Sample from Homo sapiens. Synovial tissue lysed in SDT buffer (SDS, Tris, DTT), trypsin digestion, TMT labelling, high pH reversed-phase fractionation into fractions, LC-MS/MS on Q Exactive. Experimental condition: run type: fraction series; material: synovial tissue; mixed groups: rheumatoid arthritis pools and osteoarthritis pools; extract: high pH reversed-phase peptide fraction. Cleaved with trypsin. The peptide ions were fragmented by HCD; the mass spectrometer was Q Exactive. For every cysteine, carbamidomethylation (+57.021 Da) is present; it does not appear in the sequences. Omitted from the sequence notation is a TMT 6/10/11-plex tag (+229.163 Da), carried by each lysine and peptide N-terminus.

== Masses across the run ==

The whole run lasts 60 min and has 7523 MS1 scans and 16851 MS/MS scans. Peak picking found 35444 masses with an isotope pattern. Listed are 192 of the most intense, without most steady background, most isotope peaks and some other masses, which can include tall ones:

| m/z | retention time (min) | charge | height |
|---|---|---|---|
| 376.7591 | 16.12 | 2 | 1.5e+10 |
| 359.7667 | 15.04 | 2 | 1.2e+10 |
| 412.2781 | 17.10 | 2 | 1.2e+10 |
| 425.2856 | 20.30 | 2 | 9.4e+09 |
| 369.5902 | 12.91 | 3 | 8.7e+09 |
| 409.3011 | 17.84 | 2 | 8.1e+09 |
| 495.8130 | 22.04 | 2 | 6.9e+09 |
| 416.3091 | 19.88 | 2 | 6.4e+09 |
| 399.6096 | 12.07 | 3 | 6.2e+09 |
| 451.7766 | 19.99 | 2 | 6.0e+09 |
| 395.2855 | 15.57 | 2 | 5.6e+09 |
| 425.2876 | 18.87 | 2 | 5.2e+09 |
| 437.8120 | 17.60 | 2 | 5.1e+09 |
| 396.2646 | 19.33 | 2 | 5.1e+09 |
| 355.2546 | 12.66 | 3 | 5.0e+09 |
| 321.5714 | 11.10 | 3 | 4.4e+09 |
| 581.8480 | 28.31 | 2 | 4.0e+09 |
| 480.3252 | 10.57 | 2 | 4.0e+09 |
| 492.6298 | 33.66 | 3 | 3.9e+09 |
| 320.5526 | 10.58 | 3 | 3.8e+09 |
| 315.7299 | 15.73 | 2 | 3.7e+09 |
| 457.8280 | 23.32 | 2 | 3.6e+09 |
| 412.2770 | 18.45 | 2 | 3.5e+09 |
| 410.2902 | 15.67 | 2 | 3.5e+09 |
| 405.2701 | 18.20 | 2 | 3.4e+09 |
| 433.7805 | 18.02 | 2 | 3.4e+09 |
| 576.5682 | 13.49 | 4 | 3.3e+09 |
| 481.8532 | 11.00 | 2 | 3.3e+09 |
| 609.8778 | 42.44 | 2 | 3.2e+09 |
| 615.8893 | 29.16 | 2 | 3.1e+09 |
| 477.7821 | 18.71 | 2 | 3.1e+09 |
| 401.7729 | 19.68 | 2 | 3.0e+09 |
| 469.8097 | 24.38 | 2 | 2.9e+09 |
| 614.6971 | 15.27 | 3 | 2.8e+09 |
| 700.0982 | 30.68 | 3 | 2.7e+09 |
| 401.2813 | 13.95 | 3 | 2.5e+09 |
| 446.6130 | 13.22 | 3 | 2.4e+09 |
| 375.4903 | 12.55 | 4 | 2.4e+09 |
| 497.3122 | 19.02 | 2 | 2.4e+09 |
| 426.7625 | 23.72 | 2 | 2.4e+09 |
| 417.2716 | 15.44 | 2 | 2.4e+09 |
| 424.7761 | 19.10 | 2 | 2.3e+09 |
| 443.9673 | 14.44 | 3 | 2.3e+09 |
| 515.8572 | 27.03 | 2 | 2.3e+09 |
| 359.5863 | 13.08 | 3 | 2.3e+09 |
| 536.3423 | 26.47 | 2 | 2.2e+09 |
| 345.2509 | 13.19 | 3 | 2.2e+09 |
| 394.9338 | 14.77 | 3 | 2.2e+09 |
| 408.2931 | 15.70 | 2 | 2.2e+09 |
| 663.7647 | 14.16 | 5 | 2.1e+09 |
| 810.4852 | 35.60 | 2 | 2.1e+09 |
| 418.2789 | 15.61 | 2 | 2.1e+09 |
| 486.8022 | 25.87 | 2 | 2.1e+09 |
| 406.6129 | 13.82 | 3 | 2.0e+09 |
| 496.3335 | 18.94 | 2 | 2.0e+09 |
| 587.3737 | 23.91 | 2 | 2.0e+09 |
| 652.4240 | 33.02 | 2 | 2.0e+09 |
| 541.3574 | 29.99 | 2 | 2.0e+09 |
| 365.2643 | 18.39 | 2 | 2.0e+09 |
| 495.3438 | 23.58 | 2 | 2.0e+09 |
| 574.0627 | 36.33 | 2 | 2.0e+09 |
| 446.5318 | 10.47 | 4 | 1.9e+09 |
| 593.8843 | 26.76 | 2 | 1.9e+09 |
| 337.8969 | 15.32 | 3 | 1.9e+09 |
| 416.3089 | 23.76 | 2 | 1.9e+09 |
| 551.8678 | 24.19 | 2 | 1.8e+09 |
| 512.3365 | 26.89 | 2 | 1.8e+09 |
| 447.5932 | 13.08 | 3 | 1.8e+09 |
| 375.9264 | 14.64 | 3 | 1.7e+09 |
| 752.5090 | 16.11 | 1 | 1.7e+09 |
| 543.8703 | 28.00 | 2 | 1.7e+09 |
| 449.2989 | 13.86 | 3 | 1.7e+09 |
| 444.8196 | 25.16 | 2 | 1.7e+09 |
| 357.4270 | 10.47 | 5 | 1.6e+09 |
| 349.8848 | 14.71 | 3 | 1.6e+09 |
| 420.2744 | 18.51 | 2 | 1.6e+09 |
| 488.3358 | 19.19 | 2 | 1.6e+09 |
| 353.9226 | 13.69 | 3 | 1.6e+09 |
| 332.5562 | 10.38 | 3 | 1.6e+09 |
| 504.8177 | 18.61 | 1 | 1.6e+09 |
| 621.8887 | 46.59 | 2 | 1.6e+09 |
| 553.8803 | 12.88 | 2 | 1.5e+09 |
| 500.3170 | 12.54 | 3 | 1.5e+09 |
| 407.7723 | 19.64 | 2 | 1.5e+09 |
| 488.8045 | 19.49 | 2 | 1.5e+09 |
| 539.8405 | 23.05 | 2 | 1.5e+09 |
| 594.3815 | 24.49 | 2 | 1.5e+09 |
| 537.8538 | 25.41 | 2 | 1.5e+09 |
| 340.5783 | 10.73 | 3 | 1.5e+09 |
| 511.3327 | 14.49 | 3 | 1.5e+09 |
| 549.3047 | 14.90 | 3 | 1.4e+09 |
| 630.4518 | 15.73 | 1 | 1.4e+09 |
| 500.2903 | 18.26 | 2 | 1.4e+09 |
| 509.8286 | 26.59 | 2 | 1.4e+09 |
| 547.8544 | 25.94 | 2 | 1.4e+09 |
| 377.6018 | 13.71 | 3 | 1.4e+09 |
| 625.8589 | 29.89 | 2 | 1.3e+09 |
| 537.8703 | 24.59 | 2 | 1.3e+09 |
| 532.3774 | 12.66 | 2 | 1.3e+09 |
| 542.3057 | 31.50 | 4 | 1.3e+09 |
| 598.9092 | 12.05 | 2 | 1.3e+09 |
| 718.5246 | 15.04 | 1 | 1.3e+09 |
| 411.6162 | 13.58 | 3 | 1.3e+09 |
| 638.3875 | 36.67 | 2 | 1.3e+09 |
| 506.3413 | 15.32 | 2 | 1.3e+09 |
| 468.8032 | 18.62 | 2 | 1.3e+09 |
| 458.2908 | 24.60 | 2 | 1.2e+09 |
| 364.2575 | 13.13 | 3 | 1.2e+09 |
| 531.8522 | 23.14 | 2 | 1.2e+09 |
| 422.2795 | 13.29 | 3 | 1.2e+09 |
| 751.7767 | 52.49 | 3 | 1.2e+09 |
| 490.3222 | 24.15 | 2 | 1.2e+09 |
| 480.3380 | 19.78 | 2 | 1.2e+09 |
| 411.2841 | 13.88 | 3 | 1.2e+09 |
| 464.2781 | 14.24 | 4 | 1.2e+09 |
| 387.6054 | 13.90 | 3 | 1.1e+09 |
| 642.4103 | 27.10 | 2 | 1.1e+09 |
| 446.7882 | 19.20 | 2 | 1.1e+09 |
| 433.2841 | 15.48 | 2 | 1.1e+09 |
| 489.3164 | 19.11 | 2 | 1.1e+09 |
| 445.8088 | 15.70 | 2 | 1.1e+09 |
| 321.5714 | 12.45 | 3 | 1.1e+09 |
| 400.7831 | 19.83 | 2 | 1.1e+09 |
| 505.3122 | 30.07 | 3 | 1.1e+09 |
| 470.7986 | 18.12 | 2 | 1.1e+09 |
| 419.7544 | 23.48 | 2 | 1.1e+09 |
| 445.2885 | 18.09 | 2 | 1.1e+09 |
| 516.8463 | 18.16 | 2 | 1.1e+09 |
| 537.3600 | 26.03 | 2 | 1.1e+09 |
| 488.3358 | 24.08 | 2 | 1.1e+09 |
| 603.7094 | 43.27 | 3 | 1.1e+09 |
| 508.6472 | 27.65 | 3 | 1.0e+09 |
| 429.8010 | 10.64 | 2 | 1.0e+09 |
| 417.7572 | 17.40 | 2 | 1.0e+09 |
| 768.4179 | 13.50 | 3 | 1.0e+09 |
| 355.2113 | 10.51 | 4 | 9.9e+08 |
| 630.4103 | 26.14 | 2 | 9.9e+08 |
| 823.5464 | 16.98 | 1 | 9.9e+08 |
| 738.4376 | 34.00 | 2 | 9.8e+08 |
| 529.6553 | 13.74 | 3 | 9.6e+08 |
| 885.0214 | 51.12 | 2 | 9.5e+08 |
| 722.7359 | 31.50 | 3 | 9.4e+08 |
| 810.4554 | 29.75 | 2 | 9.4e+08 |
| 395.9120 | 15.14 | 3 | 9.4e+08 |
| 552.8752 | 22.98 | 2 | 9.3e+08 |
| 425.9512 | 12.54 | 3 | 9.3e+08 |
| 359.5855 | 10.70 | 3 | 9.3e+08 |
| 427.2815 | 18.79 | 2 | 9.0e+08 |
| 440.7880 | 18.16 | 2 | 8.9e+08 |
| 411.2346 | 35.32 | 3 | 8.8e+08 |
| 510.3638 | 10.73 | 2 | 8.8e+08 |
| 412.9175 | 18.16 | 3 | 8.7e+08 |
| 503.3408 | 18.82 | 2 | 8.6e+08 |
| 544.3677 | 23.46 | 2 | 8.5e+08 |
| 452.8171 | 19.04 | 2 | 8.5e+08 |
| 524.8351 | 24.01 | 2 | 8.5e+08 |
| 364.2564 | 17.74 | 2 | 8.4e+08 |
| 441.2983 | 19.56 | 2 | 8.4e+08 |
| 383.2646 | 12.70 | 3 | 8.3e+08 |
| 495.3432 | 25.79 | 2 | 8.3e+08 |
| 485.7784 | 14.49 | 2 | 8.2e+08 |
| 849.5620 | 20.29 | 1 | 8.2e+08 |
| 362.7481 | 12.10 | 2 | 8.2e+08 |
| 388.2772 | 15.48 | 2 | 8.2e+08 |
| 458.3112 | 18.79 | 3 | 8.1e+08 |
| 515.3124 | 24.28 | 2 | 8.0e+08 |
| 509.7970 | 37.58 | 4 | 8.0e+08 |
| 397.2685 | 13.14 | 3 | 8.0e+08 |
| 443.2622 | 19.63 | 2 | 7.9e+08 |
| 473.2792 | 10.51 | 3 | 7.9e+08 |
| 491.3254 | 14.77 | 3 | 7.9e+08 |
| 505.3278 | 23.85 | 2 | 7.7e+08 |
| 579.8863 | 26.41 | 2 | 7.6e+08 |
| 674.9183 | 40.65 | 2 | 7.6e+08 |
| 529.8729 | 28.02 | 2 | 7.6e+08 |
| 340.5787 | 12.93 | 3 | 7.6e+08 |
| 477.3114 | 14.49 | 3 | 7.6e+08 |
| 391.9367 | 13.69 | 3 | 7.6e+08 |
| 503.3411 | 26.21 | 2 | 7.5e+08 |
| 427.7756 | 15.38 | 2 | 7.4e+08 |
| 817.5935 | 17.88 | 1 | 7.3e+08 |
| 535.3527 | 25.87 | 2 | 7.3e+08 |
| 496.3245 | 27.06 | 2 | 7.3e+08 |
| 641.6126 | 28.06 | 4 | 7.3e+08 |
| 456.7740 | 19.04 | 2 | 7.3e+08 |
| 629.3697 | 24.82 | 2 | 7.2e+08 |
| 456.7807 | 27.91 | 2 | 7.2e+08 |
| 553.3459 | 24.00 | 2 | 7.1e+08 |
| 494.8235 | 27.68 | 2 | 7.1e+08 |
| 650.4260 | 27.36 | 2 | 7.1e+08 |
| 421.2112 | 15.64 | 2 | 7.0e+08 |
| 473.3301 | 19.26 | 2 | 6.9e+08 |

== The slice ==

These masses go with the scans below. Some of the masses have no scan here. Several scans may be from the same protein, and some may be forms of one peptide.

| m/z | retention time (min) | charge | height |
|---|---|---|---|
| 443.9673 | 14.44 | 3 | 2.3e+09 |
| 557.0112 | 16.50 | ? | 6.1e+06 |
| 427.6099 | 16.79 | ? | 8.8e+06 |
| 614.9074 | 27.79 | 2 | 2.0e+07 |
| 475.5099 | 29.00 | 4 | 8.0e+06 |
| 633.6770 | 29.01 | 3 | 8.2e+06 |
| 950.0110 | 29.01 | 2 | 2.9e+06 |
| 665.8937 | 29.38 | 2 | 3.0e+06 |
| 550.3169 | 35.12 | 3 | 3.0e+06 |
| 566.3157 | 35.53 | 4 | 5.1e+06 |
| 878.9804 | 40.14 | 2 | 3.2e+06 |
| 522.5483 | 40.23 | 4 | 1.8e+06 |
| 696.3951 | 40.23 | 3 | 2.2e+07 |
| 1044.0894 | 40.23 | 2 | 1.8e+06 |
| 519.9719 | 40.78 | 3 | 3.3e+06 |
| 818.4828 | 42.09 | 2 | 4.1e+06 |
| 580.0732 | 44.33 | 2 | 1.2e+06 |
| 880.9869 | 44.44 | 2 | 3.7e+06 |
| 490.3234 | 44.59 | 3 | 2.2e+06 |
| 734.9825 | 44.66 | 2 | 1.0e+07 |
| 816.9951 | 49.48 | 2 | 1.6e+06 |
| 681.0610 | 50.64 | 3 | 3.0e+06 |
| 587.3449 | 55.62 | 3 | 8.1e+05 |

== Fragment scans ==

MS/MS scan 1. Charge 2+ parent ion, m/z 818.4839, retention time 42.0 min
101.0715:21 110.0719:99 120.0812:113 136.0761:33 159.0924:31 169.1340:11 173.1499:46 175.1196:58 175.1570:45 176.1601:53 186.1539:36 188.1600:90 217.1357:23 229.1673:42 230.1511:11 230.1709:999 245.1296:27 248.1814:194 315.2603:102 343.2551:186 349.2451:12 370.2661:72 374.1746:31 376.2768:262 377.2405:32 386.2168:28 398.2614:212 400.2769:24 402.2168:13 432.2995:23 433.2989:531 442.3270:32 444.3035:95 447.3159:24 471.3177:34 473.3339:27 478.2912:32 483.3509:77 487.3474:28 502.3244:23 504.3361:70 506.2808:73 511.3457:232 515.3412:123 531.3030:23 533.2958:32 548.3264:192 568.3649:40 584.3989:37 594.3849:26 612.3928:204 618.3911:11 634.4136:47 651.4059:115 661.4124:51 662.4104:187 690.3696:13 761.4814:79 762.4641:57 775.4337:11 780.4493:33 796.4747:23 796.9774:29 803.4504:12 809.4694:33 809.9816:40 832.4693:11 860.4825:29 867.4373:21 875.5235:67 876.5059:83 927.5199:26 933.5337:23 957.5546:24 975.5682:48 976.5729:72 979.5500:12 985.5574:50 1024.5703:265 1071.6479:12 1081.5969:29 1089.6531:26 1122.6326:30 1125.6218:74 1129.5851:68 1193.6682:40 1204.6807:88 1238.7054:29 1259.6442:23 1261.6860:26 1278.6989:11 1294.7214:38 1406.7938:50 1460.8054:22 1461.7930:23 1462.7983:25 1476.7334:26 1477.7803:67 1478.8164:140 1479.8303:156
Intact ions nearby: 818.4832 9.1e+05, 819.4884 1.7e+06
Matches:
1) PALTPFEFQK, very high, 99%
Source protein: Laminin subunit gamma-1 (LAMC1, P11047)
Annotation: 230.1709 = whole tag | 1024.5703 = y6 | 376.2768 = y1 | 511.3457 = b3 | 398.2614 = b2 | 612.3928 = b4 | 651.4059 = y3 | 120.0812 = imm(F) | 483.3509 = a3 | 1125.6218 = y7 | 370.2661 = a2 | 504.3361 = y2 | 985.5574 = b7 | 584.3989 = a4 | 780.4493 = y4 | 809.4694 = precursor-H2O(2+) | 374.1746 = internal PFE | 1238.7054 = y8 | 927.5199 = y5 | 594.3849 = b4-H2O | 101.0715 = imm(Q)

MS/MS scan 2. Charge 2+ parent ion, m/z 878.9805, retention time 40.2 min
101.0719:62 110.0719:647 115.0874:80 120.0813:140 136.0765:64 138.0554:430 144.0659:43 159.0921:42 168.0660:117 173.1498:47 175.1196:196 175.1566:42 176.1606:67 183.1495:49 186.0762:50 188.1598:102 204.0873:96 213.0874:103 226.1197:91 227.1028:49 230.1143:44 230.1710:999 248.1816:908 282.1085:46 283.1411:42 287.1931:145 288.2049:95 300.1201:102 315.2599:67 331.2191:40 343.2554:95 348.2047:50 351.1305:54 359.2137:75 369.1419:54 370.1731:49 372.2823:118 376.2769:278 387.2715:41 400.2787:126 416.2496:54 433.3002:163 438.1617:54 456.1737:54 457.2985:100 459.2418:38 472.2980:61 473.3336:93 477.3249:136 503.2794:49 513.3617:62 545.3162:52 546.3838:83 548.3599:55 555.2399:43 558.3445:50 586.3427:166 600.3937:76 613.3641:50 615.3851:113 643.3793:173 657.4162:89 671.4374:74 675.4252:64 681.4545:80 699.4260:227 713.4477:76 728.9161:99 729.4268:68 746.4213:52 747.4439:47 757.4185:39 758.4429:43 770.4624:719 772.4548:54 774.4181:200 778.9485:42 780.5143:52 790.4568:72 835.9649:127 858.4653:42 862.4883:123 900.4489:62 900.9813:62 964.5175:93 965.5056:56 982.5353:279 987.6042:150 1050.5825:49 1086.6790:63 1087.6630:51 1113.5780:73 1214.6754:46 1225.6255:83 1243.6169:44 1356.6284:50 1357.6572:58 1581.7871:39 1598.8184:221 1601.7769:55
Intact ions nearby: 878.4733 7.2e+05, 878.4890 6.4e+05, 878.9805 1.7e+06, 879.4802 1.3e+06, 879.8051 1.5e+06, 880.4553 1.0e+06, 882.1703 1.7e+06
Matches:
1) GIGWMPQGSPEVLR at M+1, very high, 99%
Source protein: Nebulin (NEB, P20929)
Annotation: 230.1710 = whole tag | 982.5353 = y9 | 774.4181 = b5 | 175.1196 = y1 | 643.3793 = b4 | 287.1931 = b1 | 400.2787 = b2 | 372.2823 = a2 | 615.3851 = a4 | 457.2985 = b3 | 288.2049 = y2 | 964.5175 = y9-H2O | 1113.5780 = y10 | 101.0719 = imm(Q) | 965.5056 = y9-NH3 | 746.4213 = a5 | 613.3641 = y5 | 159.0921 = imm(W) | 387.2715 = y3 | 757.4185 = y7

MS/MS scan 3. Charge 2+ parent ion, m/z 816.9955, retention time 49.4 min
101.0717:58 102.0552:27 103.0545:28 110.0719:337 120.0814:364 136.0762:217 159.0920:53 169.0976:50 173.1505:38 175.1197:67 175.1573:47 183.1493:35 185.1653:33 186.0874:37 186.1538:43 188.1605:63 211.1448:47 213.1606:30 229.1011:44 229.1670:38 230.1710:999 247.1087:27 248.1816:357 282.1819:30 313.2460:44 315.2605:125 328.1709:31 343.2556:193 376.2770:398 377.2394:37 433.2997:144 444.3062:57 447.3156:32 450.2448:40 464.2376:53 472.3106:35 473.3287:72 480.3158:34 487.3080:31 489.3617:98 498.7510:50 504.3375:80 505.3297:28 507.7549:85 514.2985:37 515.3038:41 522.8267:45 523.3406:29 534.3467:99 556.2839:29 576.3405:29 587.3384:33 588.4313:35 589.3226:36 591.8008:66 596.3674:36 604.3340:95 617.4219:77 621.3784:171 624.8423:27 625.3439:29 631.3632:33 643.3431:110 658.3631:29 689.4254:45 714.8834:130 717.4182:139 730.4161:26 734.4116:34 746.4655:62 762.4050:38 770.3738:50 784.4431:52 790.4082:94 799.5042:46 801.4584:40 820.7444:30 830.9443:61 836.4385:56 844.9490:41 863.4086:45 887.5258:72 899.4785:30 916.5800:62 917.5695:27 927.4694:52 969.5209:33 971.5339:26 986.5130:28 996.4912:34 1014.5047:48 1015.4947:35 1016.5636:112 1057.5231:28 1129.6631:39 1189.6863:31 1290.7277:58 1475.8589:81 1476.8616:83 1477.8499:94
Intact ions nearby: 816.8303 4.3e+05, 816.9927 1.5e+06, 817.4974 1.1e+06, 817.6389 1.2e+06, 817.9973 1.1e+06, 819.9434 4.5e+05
Matches:
1) LTCLVAELQK, very high, 99%
Source protein: FYVE and coiled-coil domain-containing protein 1 (FYCO1, Q9BQS8)
Annotation: 230.1710 = whole tag | 376.2770 = y1 | 343.2556 = b1 | 717.4182 = b4 | 315.2605 = a1 | 1016.5636 = b7 | 604.3340 = b3 | 504.3375 = y2 | 617.4219 = y3 | 887.5258 = b6 | 916.5800 = y6 | 746.4655 = y4 | 1290.7277 = y9 | 101.0717 = imm(Q) | 444.3062 = b2 | 689.4254 = a4 | 1129.6631 = b8 | 487.3080 = y2-NH3 | 1189.6863 = y8 | 576.3405 = a3 | 102.0552 = imm(E)

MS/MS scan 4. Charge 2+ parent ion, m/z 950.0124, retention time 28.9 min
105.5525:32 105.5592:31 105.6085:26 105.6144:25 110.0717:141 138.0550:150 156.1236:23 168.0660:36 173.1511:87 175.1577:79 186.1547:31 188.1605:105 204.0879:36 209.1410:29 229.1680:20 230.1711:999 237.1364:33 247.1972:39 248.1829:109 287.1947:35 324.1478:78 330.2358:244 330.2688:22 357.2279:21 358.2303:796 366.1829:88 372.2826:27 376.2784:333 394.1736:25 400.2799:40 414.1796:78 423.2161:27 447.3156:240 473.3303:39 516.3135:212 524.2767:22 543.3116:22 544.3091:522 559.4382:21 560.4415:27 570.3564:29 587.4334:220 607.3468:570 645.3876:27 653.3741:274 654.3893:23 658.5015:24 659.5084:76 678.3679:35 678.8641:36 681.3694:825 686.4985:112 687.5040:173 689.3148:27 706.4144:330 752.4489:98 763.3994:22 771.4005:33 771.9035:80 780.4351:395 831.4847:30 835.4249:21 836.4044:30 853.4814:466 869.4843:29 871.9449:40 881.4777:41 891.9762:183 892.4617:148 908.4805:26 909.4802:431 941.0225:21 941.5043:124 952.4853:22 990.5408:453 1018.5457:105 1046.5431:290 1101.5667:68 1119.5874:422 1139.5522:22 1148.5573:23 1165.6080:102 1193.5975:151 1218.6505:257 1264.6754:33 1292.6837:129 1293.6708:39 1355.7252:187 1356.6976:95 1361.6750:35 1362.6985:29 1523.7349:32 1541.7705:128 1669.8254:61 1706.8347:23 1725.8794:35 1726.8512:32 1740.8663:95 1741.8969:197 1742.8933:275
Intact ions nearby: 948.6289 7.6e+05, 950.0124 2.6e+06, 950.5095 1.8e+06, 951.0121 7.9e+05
Matches:
1) QWHVEHFVCAK, very high, 99%
Source protein: LIM and senescent cell antigen-like-containing domain protein 1 (LIMS1, P48059) (or a close relative)
Annotation: 230.1711 = whole tag | 681.3694 = b3 | 358.2303 = b1 | 607.3468 = y3 | 544.3091 = b2 | 853.4814 = y5 | 990.5408 = y6 | 909.4802 = b5 | 1119.5874 = y7 | 780.4351 = b4 | 376.2784 = y1 | 706.4144 = y4 | 1046.5431 = b6 | 653.3741 = a3 | 1218.6505 = y8 | 330.2358 = a1 | 447.3156 = y2 | 516.3135 = a2 | 1355.7252 = y9 | 1193.5975 = b7 | 892.4617 = b5-NH3 | 110.0717 = imm(H) | 1292.6837 = b8 | 1541.7705 = y10 | 941.5043 = precursor-NH3(2+) | 1018.5457 = a6 | 1165.6080 = a7 | 324.1478 = internal WH | 414.1796 = internal EHF | 1101.5667 = y7-H2O | 678.8641 = y9(2+) M+1 | 678.3679 = y9(2+) | 771.4005 = y10(2+) | 237.1364 = internal HV | 1264.6754 = a8 | 1523.7349 = b10 | 209.1410 = internal HV-CO | 423.2161 = internal WHV | 763.3994 = b4-NH3

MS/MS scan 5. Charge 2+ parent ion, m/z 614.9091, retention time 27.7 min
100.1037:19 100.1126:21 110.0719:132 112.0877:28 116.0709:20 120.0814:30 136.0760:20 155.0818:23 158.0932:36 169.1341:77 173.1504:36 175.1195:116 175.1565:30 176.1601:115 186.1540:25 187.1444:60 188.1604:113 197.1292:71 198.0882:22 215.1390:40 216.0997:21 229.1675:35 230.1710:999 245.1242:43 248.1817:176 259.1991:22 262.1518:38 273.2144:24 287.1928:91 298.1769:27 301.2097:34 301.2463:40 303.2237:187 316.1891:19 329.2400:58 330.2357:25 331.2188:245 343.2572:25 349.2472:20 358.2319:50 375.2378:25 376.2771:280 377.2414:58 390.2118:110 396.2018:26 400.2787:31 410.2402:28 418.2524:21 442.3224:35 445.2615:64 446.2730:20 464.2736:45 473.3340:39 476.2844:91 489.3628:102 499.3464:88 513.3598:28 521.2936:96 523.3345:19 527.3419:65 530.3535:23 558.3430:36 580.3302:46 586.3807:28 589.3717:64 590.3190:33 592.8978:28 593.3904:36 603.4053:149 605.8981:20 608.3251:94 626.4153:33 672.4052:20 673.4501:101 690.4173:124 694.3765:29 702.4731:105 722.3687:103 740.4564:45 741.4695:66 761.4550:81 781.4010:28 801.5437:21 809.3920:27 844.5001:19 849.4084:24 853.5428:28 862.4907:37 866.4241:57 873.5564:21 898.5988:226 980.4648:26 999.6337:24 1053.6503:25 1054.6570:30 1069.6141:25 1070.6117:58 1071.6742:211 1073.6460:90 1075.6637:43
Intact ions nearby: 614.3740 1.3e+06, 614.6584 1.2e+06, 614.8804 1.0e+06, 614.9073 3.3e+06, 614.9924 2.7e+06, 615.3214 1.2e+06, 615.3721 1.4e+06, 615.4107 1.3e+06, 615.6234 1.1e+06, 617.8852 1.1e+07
Matches:
1) TPVVNLK, very high, 99%
Source protein: Nebulin (NEB, P20929)
Annotation: 230.1710 = whole tag | 376.2771 = y1 | 331.2188 = b1 | 898.5988 = y6 | 303.2237 = a1 | 603.4053 = y3 | 702.4731 = y4 | 489.3628 = y2 | 499.3464 = a3 | 527.3419 = b3 | 740.4564 = b5 | 626.4153 = b4 | 400.2787 = a2 | 410.2402 = internal PVVN | 586.3807 = y3-NH3 | 853.5428 = b6 | 801.5437 = y5 | 605.8981 = precursor-H2O(2+)

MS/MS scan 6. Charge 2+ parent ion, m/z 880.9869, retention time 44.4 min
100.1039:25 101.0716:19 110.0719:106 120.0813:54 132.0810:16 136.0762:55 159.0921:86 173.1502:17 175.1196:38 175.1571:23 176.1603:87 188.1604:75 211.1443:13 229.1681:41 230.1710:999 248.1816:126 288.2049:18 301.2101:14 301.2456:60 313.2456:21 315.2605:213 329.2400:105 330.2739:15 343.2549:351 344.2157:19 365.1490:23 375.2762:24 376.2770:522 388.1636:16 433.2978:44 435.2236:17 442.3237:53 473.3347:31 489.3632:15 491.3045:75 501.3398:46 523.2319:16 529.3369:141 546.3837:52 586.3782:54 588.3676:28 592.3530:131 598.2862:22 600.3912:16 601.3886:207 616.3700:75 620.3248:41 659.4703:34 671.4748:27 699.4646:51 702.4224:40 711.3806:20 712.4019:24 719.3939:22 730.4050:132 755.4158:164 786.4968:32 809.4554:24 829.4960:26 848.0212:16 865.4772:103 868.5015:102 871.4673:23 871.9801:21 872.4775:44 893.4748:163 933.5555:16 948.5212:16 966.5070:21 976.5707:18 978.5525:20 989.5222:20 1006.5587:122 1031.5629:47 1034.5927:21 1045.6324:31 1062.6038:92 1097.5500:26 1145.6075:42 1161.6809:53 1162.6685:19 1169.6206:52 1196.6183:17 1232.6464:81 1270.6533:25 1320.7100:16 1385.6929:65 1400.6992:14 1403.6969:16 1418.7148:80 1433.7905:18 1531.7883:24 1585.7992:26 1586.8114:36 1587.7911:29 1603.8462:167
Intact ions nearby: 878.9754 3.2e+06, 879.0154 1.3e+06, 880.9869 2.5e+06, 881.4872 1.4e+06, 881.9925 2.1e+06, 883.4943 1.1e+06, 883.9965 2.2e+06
Matches:
1) LWSNYLYTDK, very high, 99%
Source protein: Nebulin (NEB, P20929)
Annotation: 230.1710 = whole tag | 376.2770 = y1 | 343.2549 = b1 | 315.2605 = a1 | 755.4158 = y4 | 893.4748 = b5 | 529.3369 = b2 | 730.4050 = b4 | 592.3530 = y3 | 1006.5587 = b6 | 865.4772 = a5 | 868.5015 = y5 | 159.0921 = imm(W) | 1232.6464 = y8 | 1418.7148 = y9 | 616.3700 = b3 | 491.3045 = y2 | 1385.6929 = b9 | 136.0762 = imm(Y) | 1169.6206 = b7 | 1031.5629 = y6 | 501.3398 = a2 | 872.4775 = precursor-NH3(2+) | 1145.6075 = y7 | 588.3676 = a3 | 712.4019 = b4-H2O | 365.1490 = internal SNY | 871.9801 = precursor-H2O(2+) | 388.1636 = internal WSN | 1400.6992 = y9-H2O

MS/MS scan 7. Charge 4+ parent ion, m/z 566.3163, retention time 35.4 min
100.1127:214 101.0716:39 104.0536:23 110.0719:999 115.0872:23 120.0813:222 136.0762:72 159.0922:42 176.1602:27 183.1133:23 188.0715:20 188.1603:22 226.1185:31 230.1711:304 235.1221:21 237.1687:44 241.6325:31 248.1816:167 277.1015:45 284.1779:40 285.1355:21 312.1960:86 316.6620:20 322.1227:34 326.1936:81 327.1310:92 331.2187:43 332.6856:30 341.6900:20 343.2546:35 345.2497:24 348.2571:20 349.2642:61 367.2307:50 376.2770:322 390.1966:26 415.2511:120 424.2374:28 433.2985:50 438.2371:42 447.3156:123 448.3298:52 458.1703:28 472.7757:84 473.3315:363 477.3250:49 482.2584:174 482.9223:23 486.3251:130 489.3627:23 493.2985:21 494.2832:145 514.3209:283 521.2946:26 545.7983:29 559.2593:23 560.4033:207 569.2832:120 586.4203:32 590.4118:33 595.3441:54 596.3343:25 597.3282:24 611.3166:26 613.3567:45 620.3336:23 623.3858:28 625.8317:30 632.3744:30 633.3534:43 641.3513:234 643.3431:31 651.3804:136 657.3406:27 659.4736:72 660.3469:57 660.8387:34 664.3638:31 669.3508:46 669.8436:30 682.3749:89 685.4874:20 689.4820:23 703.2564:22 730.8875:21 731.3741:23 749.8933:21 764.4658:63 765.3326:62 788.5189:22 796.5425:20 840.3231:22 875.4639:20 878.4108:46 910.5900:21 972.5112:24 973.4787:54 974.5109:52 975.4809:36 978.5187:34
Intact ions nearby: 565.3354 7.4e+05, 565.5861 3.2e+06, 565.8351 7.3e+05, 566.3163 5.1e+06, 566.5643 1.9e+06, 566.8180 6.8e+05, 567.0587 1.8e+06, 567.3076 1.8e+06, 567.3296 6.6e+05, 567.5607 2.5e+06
Matches:
1) ANVHIPNDMMNHVLAK, very high, 99%
Source protein: Nebulin (NEB, P20929)
Annotation: 110.0719 = imm(H) | 376.2770 = y1 | 230.1711 = whole tag | 514.3209 = b3 | 560.4033 = y3 | 651.3804 = b4 | 486.3251 = a3 | 447.3156 = y2 | 415.2511 = b2 | 327.1310 = internal PND | 326.1936 = b4(2+) | 659.4736 = y4 | 764.4658 = b5 | 545.7983 = b8(2+) | 623.3858 = a4 | 458.1703 = internal PNDM | 611.3166 = b9(2+) | 972.5112 = y15-H2O(2+) | 104.0536 = imm(M) | 703.2564 = internal PNDMMN | 749.8933 = y11(2+)

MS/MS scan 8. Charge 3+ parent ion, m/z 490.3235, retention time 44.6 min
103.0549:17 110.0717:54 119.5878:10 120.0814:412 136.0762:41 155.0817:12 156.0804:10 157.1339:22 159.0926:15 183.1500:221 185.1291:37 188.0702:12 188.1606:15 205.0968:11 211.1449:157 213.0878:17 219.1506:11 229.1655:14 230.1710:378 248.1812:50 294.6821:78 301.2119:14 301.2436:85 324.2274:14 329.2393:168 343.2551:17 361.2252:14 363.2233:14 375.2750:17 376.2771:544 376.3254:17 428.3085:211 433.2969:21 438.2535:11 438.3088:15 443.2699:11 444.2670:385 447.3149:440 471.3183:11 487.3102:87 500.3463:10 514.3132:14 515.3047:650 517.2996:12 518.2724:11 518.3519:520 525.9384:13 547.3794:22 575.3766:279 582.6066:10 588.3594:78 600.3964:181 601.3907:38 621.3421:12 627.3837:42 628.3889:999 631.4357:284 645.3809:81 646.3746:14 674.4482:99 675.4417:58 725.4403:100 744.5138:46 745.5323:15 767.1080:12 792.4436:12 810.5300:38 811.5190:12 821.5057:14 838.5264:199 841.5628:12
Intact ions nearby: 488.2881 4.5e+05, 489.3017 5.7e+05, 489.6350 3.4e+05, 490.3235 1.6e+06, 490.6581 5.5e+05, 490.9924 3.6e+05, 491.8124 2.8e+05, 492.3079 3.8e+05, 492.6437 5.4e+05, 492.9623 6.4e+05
Matches:
1) VDAIPLLAAK, very high, 99%
Source protein: Nebulin (NEB, P20929)
Annotation: 628.3889 = b4 | 515.3047 = b3 | 376.2771 = y1 | 518.3519 = y3 | 447.3149 = y2 | 444.2670 = b2 | 230.1710 = whole tag | 631.4357 = y4 | 183.1500 = internal IP-CO | 838.5264 = b6 | 600.3964 = a4 | 329.2393 = b1 | 211.1449 = internal IP | 725.4403 = b5 | 487.3102 = a3 | 301.2436 = a1 | 744.5138 = y5 | 810.5300 = a6 | 185.1291 = internal AI | 157.1339 = internal AI-CO | 324.2274 = internal IPL

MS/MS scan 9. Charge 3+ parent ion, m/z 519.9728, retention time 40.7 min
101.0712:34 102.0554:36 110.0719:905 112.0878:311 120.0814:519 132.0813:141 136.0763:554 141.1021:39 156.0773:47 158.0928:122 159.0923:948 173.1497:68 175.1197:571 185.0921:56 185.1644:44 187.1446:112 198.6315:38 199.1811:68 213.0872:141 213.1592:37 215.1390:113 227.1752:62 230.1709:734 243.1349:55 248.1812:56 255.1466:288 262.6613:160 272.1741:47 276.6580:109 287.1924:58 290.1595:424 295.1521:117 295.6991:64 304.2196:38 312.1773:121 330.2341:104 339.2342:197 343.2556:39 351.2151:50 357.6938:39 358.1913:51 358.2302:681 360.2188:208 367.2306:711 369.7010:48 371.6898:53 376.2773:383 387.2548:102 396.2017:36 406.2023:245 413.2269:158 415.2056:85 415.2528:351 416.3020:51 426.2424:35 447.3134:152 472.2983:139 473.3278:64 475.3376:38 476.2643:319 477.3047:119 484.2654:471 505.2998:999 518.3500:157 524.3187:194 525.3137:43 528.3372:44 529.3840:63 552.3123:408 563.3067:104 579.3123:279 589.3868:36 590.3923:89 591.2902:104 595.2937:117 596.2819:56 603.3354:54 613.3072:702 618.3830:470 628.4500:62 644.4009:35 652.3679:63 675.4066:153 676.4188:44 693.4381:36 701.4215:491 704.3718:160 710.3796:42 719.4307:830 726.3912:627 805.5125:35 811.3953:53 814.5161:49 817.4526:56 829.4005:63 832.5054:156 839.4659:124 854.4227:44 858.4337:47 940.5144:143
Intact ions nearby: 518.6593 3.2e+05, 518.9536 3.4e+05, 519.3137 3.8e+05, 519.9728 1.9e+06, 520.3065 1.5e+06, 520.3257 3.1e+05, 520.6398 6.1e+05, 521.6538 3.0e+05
Matches:
1) QFITILEATHR, very high, 99%
Source protein: Phosphatidylserine lipase ABHD16A (ABHD16A, O95870)
Annotation: 505.2998 = b2 | 110.0719 = imm(H) | 719.4307 = b4 | 230.1709 = whole tag | 613.3072 = y5 | 358.2302 = b1 | 726.3912 = y6 | 175.1197 = y1 | 120.0814 = imm(F) | 701.4215 = b4-H2O | 484.2654 = y4 | 618.3830 = b3 | 112.0878 = imm(R-NH3) | 413.2269 = y3 | 940.5144 = y8 | 839.4659 = y7 | 158.0928 = y1-NH3 | 312.1773 = y2 | 477.3047 = a2 | 595.2937 = y5-H2O | 295.1521 = y2-NH3 | 215.1390 = internal IT | 187.1446 = internal IT-CO | 330.2341 = a1 | 590.3923 = a3 | 199.1811 = internal IL-CO | 227.1752 = internal IL | 596.2819 = y5-NH3 | 243.1349 = internal LE | 396.2017 = y3-NH3 | 102.0554 = imm(E) | 101.0712 = imm(Q)

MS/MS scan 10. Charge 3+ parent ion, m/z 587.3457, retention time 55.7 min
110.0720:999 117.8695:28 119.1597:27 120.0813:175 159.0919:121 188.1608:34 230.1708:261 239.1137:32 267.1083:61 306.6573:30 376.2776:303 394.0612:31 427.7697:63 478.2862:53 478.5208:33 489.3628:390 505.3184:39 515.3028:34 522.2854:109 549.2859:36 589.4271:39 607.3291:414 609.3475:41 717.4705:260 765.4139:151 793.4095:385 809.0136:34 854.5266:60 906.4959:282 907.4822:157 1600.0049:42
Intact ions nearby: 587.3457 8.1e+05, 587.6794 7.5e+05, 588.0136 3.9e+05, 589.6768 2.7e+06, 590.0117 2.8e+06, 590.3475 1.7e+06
Matches:
1) FTEWLHEVLK, very high, 99%
Source protein: Transcriptional regulator QRICH1 (QRICH1, Q2TAL8)
Annotation: 110.0720 = imm(H) | 607.3291 = b3 | 489.3628 = y2 | 793.4095 = b4 | 376.2776 = y1 | 906.4959 = b5 | 230.1708 = whole tag | 717.4705 = y4 | 120.0813 = imm(F) | 765.4139 = a4 | 159.0919 = imm(W) | 522.2854 = b6(2+) | 427.7697 = y5(2+) | 267.1083 = internal HE | 854.5266 = y5 | 478.2862 = b2 | 239.1137 = internal HE-CO

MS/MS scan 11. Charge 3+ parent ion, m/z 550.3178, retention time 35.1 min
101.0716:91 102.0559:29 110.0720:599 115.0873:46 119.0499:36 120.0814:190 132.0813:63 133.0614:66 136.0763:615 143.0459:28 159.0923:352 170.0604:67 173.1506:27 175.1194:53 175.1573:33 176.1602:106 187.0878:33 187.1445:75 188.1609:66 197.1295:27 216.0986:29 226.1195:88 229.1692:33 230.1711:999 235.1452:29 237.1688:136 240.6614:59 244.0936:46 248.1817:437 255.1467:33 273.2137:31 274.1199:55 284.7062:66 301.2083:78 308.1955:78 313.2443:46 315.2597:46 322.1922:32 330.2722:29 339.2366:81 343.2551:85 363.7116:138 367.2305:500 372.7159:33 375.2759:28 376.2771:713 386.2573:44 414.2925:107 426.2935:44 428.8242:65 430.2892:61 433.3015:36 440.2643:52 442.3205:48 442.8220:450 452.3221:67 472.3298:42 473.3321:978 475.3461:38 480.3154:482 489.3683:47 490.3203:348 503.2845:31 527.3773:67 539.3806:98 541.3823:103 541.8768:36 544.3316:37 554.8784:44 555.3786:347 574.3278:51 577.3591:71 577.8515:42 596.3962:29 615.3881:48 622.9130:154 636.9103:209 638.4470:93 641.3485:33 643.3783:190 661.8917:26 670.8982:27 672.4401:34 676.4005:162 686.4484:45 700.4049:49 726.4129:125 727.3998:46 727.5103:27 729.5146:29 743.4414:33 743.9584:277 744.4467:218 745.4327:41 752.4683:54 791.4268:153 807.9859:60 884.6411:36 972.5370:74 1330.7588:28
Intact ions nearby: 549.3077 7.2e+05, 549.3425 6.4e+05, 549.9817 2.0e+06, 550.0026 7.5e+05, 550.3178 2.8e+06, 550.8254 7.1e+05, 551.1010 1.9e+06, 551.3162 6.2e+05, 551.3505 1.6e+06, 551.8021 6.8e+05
Matches:
1) HLYTIDWNK at M+1, very high, 99%
Source protein: Nebulin (NEB, P20929)
Annotation: 230.1711 = whole tag | 376.2771 = y1 | 136.0763 = imm(Y) | 110.0720 = imm(H) | 367.2305 = b1 | 480.3154 = b2 | 159.0923 = imm(W) | 490.3203 = y2 | 643.3783 = b3 | 676.4005 = y3 | 791.4268 = y4 | 363.7116 = b4-H2O(2+) | 726.4129 = b4-H2O | 339.2366 = a1 | 972.5370 = b6 | 452.3221 = a2 | 240.6614 = b2(2+) | 615.3881 = a3 | 372.7159 = b4(2+) | 322.1922 = b3(2+) | 503.2845 = y6(2+)

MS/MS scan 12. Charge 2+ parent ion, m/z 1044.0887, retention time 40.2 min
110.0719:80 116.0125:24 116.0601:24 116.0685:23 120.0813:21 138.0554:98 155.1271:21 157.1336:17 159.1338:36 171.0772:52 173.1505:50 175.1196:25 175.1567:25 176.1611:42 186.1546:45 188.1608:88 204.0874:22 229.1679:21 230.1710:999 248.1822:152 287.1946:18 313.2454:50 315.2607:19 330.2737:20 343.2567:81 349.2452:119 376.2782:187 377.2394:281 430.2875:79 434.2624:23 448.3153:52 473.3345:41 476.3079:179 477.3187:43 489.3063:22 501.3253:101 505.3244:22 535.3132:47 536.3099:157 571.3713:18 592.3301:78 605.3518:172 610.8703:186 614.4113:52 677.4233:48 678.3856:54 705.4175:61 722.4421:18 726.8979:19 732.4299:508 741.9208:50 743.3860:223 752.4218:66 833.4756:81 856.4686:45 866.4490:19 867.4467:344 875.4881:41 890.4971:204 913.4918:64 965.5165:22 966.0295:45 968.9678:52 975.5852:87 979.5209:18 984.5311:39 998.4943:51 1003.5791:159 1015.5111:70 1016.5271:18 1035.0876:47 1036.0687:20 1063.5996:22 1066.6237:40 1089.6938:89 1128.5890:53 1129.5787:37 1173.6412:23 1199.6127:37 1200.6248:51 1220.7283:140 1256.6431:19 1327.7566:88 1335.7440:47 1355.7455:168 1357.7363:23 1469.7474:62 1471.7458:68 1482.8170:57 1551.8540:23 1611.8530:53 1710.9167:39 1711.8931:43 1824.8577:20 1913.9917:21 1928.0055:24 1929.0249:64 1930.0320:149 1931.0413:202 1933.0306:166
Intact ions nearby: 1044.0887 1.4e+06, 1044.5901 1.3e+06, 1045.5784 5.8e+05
Matches:
1) FVEFDMKPVCK, very high, 99%
Source protein: LIM and senescent cell antigen-like-containing domain protein 1 (LIMS1, P48059) (or a close relative)
Annotation: 230.1710 = whole tag | 732.4299 = y4 | 867.4467 = b5 | 377.2394 = b1 | 376.2782 = y1 | 610.8703 = y6(2+) | 476.3079 = b2 | 605.3518 = b3 | 1355.7455 = b7 | 536.3099 = y2 | 1220.7283 = y6 | 349.2452 = a1 | 1089.6938 = y5 | 1327.7566 = a7 | 752.4218 = b4 | 1482.8170 = y8 | 678.3856 = b7(2+) | 1611.8530 = y9 | 448.3153 = a2 | 998.4943 = b6 | 741.9208 = y8(2+) | 1335.7440 = y7 | 1035.0876 = precursor-H2O(2+) | 1711.8931 = b10 | 1710.9167 = y10 | 1551.8540 = b9 | 120.0813 = imm(F) | 726.8979 = b8(2+)

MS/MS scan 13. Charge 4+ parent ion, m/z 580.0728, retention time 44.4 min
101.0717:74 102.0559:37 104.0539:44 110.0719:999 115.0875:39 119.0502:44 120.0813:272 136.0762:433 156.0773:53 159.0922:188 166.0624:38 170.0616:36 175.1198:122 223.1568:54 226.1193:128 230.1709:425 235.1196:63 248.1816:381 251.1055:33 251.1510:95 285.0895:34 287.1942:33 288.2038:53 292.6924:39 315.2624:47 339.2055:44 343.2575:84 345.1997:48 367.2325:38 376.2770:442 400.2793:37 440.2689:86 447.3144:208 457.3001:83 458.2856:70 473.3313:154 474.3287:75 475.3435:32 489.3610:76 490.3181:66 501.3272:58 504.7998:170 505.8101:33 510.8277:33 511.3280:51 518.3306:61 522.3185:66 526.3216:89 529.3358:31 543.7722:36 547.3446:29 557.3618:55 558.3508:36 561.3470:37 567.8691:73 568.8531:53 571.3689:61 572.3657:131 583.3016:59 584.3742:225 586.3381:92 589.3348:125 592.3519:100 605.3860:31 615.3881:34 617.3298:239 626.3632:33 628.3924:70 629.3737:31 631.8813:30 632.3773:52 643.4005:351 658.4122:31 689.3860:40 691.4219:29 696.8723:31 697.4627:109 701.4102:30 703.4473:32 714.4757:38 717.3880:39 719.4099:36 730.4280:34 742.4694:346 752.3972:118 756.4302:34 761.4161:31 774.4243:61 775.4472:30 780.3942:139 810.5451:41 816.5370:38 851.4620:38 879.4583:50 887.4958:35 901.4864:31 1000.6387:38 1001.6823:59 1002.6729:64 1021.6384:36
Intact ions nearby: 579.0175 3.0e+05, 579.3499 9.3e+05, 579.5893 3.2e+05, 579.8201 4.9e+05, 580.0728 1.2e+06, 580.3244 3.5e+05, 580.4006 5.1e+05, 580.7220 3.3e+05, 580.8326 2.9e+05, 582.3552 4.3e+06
Matches:
1) GIGCYVWDTPQILHAK at M+1, very high, 99%
Source protein: Nebulin (NEB, P20929)
Annotation: 110.0719 = imm(H) | 376.2770 = y1 | 136.0762 = imm(Y) | 230.1709 = whole tag | 617.3298 = b4 | 584.3742 = y3 | 447.3144 = y2 | 159.0922 = imm(W) | 780.3942 = b5 | 589.3348 = a4 | 752.3972 = a5 | 697.4627 = y4 | 457.3001 = b3 | 101.0717 = imm(Q) | 518.3306 = y7(2+) | 568.8531 = y8(2+) | 879.4583 = b6 | 339.2055 = internal PQI | 810.5451 = y5 | 292.6924 = y3(2+) | 400.2793 = b2 | 719.4099 = y10(2+) | 626.3632 = y9(2+) | 287.1942 = b1

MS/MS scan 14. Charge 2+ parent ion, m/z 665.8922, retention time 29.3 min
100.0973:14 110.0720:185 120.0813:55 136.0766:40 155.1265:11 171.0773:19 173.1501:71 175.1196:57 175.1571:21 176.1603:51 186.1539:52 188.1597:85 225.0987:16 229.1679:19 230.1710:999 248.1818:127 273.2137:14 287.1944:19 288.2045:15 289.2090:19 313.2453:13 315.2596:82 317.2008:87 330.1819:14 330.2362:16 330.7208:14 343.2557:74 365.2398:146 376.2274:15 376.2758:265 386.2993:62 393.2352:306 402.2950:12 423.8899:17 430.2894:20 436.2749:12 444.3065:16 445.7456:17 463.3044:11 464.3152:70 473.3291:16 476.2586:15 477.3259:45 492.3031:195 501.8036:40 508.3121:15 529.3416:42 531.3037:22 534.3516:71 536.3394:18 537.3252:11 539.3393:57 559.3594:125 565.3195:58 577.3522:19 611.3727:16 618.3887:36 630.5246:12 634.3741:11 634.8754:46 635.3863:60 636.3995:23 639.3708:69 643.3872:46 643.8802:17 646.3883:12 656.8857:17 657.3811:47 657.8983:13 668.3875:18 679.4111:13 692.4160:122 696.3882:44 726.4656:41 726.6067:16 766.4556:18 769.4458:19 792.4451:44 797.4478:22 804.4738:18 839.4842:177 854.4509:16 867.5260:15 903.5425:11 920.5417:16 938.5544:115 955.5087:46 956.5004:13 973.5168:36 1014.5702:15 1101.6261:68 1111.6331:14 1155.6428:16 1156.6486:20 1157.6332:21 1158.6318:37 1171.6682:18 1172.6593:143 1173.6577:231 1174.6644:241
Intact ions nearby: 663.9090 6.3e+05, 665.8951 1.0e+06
Matches:
1) SHLETGTK, high, 90%
Source protein: Transient receptor potential cation channel subfamily M member 7 (TRPM7, Q96QT4)
Annotation: 230.1710 = whole tag | 376.2758 = y1 | 110.0720 = imm(H) | 317.2008 = b1 | 534.3516 = y3 | 635.3863 = y4 | 657.3811 = precursor-NH3(2+) | 955.5087 = b7 | 477.3259 = y2 | 696.3882 = b4 | 797.4478 = b5 | 289.2090 = a1 | 769.4458 = a5 | 656.8857 = precursor-H2O(2+) | 854.4509 = b6 | 1014.5702 = y7

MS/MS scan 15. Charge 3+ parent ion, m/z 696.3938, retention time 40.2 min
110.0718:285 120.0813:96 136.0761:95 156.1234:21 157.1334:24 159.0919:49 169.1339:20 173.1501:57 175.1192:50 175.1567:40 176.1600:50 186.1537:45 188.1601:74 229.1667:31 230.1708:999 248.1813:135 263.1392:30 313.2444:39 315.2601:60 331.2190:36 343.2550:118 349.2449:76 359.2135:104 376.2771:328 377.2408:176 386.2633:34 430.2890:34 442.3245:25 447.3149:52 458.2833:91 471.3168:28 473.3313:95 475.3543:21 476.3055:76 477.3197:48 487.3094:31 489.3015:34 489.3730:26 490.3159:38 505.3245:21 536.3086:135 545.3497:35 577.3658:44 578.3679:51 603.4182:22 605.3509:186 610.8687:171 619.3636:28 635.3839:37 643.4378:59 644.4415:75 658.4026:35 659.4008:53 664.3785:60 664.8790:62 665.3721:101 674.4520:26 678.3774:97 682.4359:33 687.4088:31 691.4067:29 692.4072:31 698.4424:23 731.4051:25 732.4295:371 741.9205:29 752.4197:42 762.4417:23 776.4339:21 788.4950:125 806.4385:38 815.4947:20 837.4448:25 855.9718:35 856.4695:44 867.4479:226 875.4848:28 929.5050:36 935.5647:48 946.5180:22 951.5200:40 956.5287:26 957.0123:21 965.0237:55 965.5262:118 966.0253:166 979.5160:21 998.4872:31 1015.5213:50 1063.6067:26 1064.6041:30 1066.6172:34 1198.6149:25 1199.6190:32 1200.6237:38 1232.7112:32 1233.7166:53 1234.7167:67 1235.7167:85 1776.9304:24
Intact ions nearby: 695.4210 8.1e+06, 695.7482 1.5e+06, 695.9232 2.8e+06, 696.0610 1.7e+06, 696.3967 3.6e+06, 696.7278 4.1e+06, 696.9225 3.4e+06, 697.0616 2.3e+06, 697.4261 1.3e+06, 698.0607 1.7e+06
Same neutral mass as scan 12, at another charge and at about the same time. The peaks in common include scan 12's b5, b6, b7(2+), y1, y2, y4, y6(2+) and y8(2+).
Matches:
1) FVEFDMKPVCK, very high, 99%
Source protein: LIM and senescent cell antigen-like-containing domain protein 1 (LIMS1, P48059) (or a close relative)
Annotation: 230.1708 = whole tag | 732.4295 = y4 | 376.2771 = y1 | 867.4479 = b5 | 605.3509 = b3 | 377.2408 = b1 | 610.8687 = y6(2+) | 536.3086 = y2 | 678.3774 = b7(2+) | 120.0813 = imm(F) | 476.3055 = b2 | 349.2449 = a1 | 856.4695 = y10(2+) M+1 | 752.4197 = b4 | 806.4385 = y9(2+) | 855.9718 = y10(2+) | 545.3497 = y5(2+) | 998.4872 = b6 | 741.9205 = y8(2+) | 776.4339 = b9(2+)

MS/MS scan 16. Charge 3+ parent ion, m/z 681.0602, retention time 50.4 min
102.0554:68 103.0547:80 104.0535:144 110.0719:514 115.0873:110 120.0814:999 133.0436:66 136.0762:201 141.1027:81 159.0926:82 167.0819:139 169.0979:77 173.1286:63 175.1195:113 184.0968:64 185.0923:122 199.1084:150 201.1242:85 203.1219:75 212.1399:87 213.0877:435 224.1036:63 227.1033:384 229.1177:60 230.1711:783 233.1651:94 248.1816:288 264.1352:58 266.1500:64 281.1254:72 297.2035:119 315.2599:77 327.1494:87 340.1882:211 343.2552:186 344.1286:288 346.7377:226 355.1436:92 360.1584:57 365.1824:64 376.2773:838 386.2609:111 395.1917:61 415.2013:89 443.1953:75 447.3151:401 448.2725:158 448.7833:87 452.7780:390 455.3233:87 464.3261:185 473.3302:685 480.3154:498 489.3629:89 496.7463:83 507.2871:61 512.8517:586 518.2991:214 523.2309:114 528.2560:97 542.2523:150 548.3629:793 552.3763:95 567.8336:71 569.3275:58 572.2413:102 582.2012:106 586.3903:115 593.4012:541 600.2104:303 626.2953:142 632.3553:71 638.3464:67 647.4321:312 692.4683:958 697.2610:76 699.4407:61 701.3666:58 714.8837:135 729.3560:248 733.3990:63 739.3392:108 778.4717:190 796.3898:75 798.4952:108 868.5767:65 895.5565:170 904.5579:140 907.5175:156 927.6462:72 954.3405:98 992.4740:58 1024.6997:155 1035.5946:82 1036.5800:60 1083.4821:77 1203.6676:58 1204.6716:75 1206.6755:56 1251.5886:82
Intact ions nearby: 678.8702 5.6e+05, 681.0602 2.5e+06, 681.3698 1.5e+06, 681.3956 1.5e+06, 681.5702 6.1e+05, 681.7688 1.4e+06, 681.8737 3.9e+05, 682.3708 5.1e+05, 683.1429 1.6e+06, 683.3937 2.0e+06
Matches:
1) IHIVPDMVEMVTAK, very high, 99%
Source protein: Nebulin (NEB, P20929)
Annotation: 692.4683 = b4 | 376.2773 = y1 | 548.3629 = y3 | 230.1711 = whole tag | 593.4012 = b3 | 110.0719 = imm(H) | 480.3154 = b2 | 447.3151 = y2 | 452.7780 = b6(2+) | 647.4321 = y4 | 344.1286 = internal PDM | 346.7377 = b4(2+) | 518.2991 = b7(2+) | 778.4717 = y5 | 343.2552 = b1 | 907.5175 = y6 | 104.0535 = imm(M) | 904.5579 = b6 | 297.2035 = b3(2+) | 386.2609 = b5-H2O(2+) | 572.2413 = internal PDMVE | 1035.5946 = b7 | 315.2599 = a1 | 443.1953 = internal VPDM | 567.8336 = b8(2+) | 632.3553 = b9(2+) | 102.0554 = imm(E) | 360.1584 = internal MVE

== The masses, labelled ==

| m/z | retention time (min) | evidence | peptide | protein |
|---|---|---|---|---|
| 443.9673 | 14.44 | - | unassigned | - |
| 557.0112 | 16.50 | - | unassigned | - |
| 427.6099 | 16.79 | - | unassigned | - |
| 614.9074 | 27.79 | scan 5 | TPVVNLK | NEB |
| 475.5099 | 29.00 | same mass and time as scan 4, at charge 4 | QWHVEHFVCAK | LIMS1 (or a close relative) |
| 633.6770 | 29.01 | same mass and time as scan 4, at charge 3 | QWHVEHFVCAK | LIMS1 (or a close relative) |
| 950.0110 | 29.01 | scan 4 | QWHVEHFVCAK | LIMS1 (or a close relative) |
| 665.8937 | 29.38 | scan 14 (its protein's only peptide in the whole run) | SHLETGTK | TRPM7 (rests on one peptide) |
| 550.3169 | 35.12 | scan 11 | HLYTIDWNK at M+1 | NEB |
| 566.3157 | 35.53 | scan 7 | ANVHIPNDMMNHVLAK | NEB |
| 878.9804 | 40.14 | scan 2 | GIGWMPQGSPEVLR at M+1 | NEB |
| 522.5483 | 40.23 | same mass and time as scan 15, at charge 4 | FVEFDMKPVCK | LIMS1 (or a close relative) |
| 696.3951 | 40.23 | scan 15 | FVEFDMKPVCK | LIMS1 (or a close relative) |
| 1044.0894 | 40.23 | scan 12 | FVEFDMKPVCK | LIMS1 (or a close relative) |
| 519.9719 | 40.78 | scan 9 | QFITILEATHR | ABHD16A |
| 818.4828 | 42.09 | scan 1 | PALTPFEFQK | LAMC1 |
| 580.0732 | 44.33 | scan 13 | GIGCYVWDTPQILHAK at M+1 | NEB |
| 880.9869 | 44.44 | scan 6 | LWSNYLYTDK | NEB |
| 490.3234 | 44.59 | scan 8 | VDAIPLLAAK | NEB |
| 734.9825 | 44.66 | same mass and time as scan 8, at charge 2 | VDAIPLLAAK | NEB |
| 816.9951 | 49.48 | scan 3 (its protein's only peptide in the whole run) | LTCLVAELQK | FYCO1 (rests on one peptide) |
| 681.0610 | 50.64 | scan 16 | IHIVPDMVEMVTAK | NEB |
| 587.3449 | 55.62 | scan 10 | FTEWLHEVLK | QRICH1 |

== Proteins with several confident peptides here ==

- Scans 2, 5, 6, 7, 8, 11, 13 and 16: 8 peptides of Nebulin (NEB, P20929). These scans cover residues 577-586, 2235-2243, 5580-5593, 5608-5614, 6243-6258, 6309-6324, 6490-6503 and 6821-6830 of its 8525 residues.
- Scans 4, 12 and 15: 2 peptides of LIM and senescent cell antigen-like-containing domain protein 1 (LIMS1, P48059). These scans cover residues 211-221 and 291-301 of its 325 residues. Each could also come from a close relative.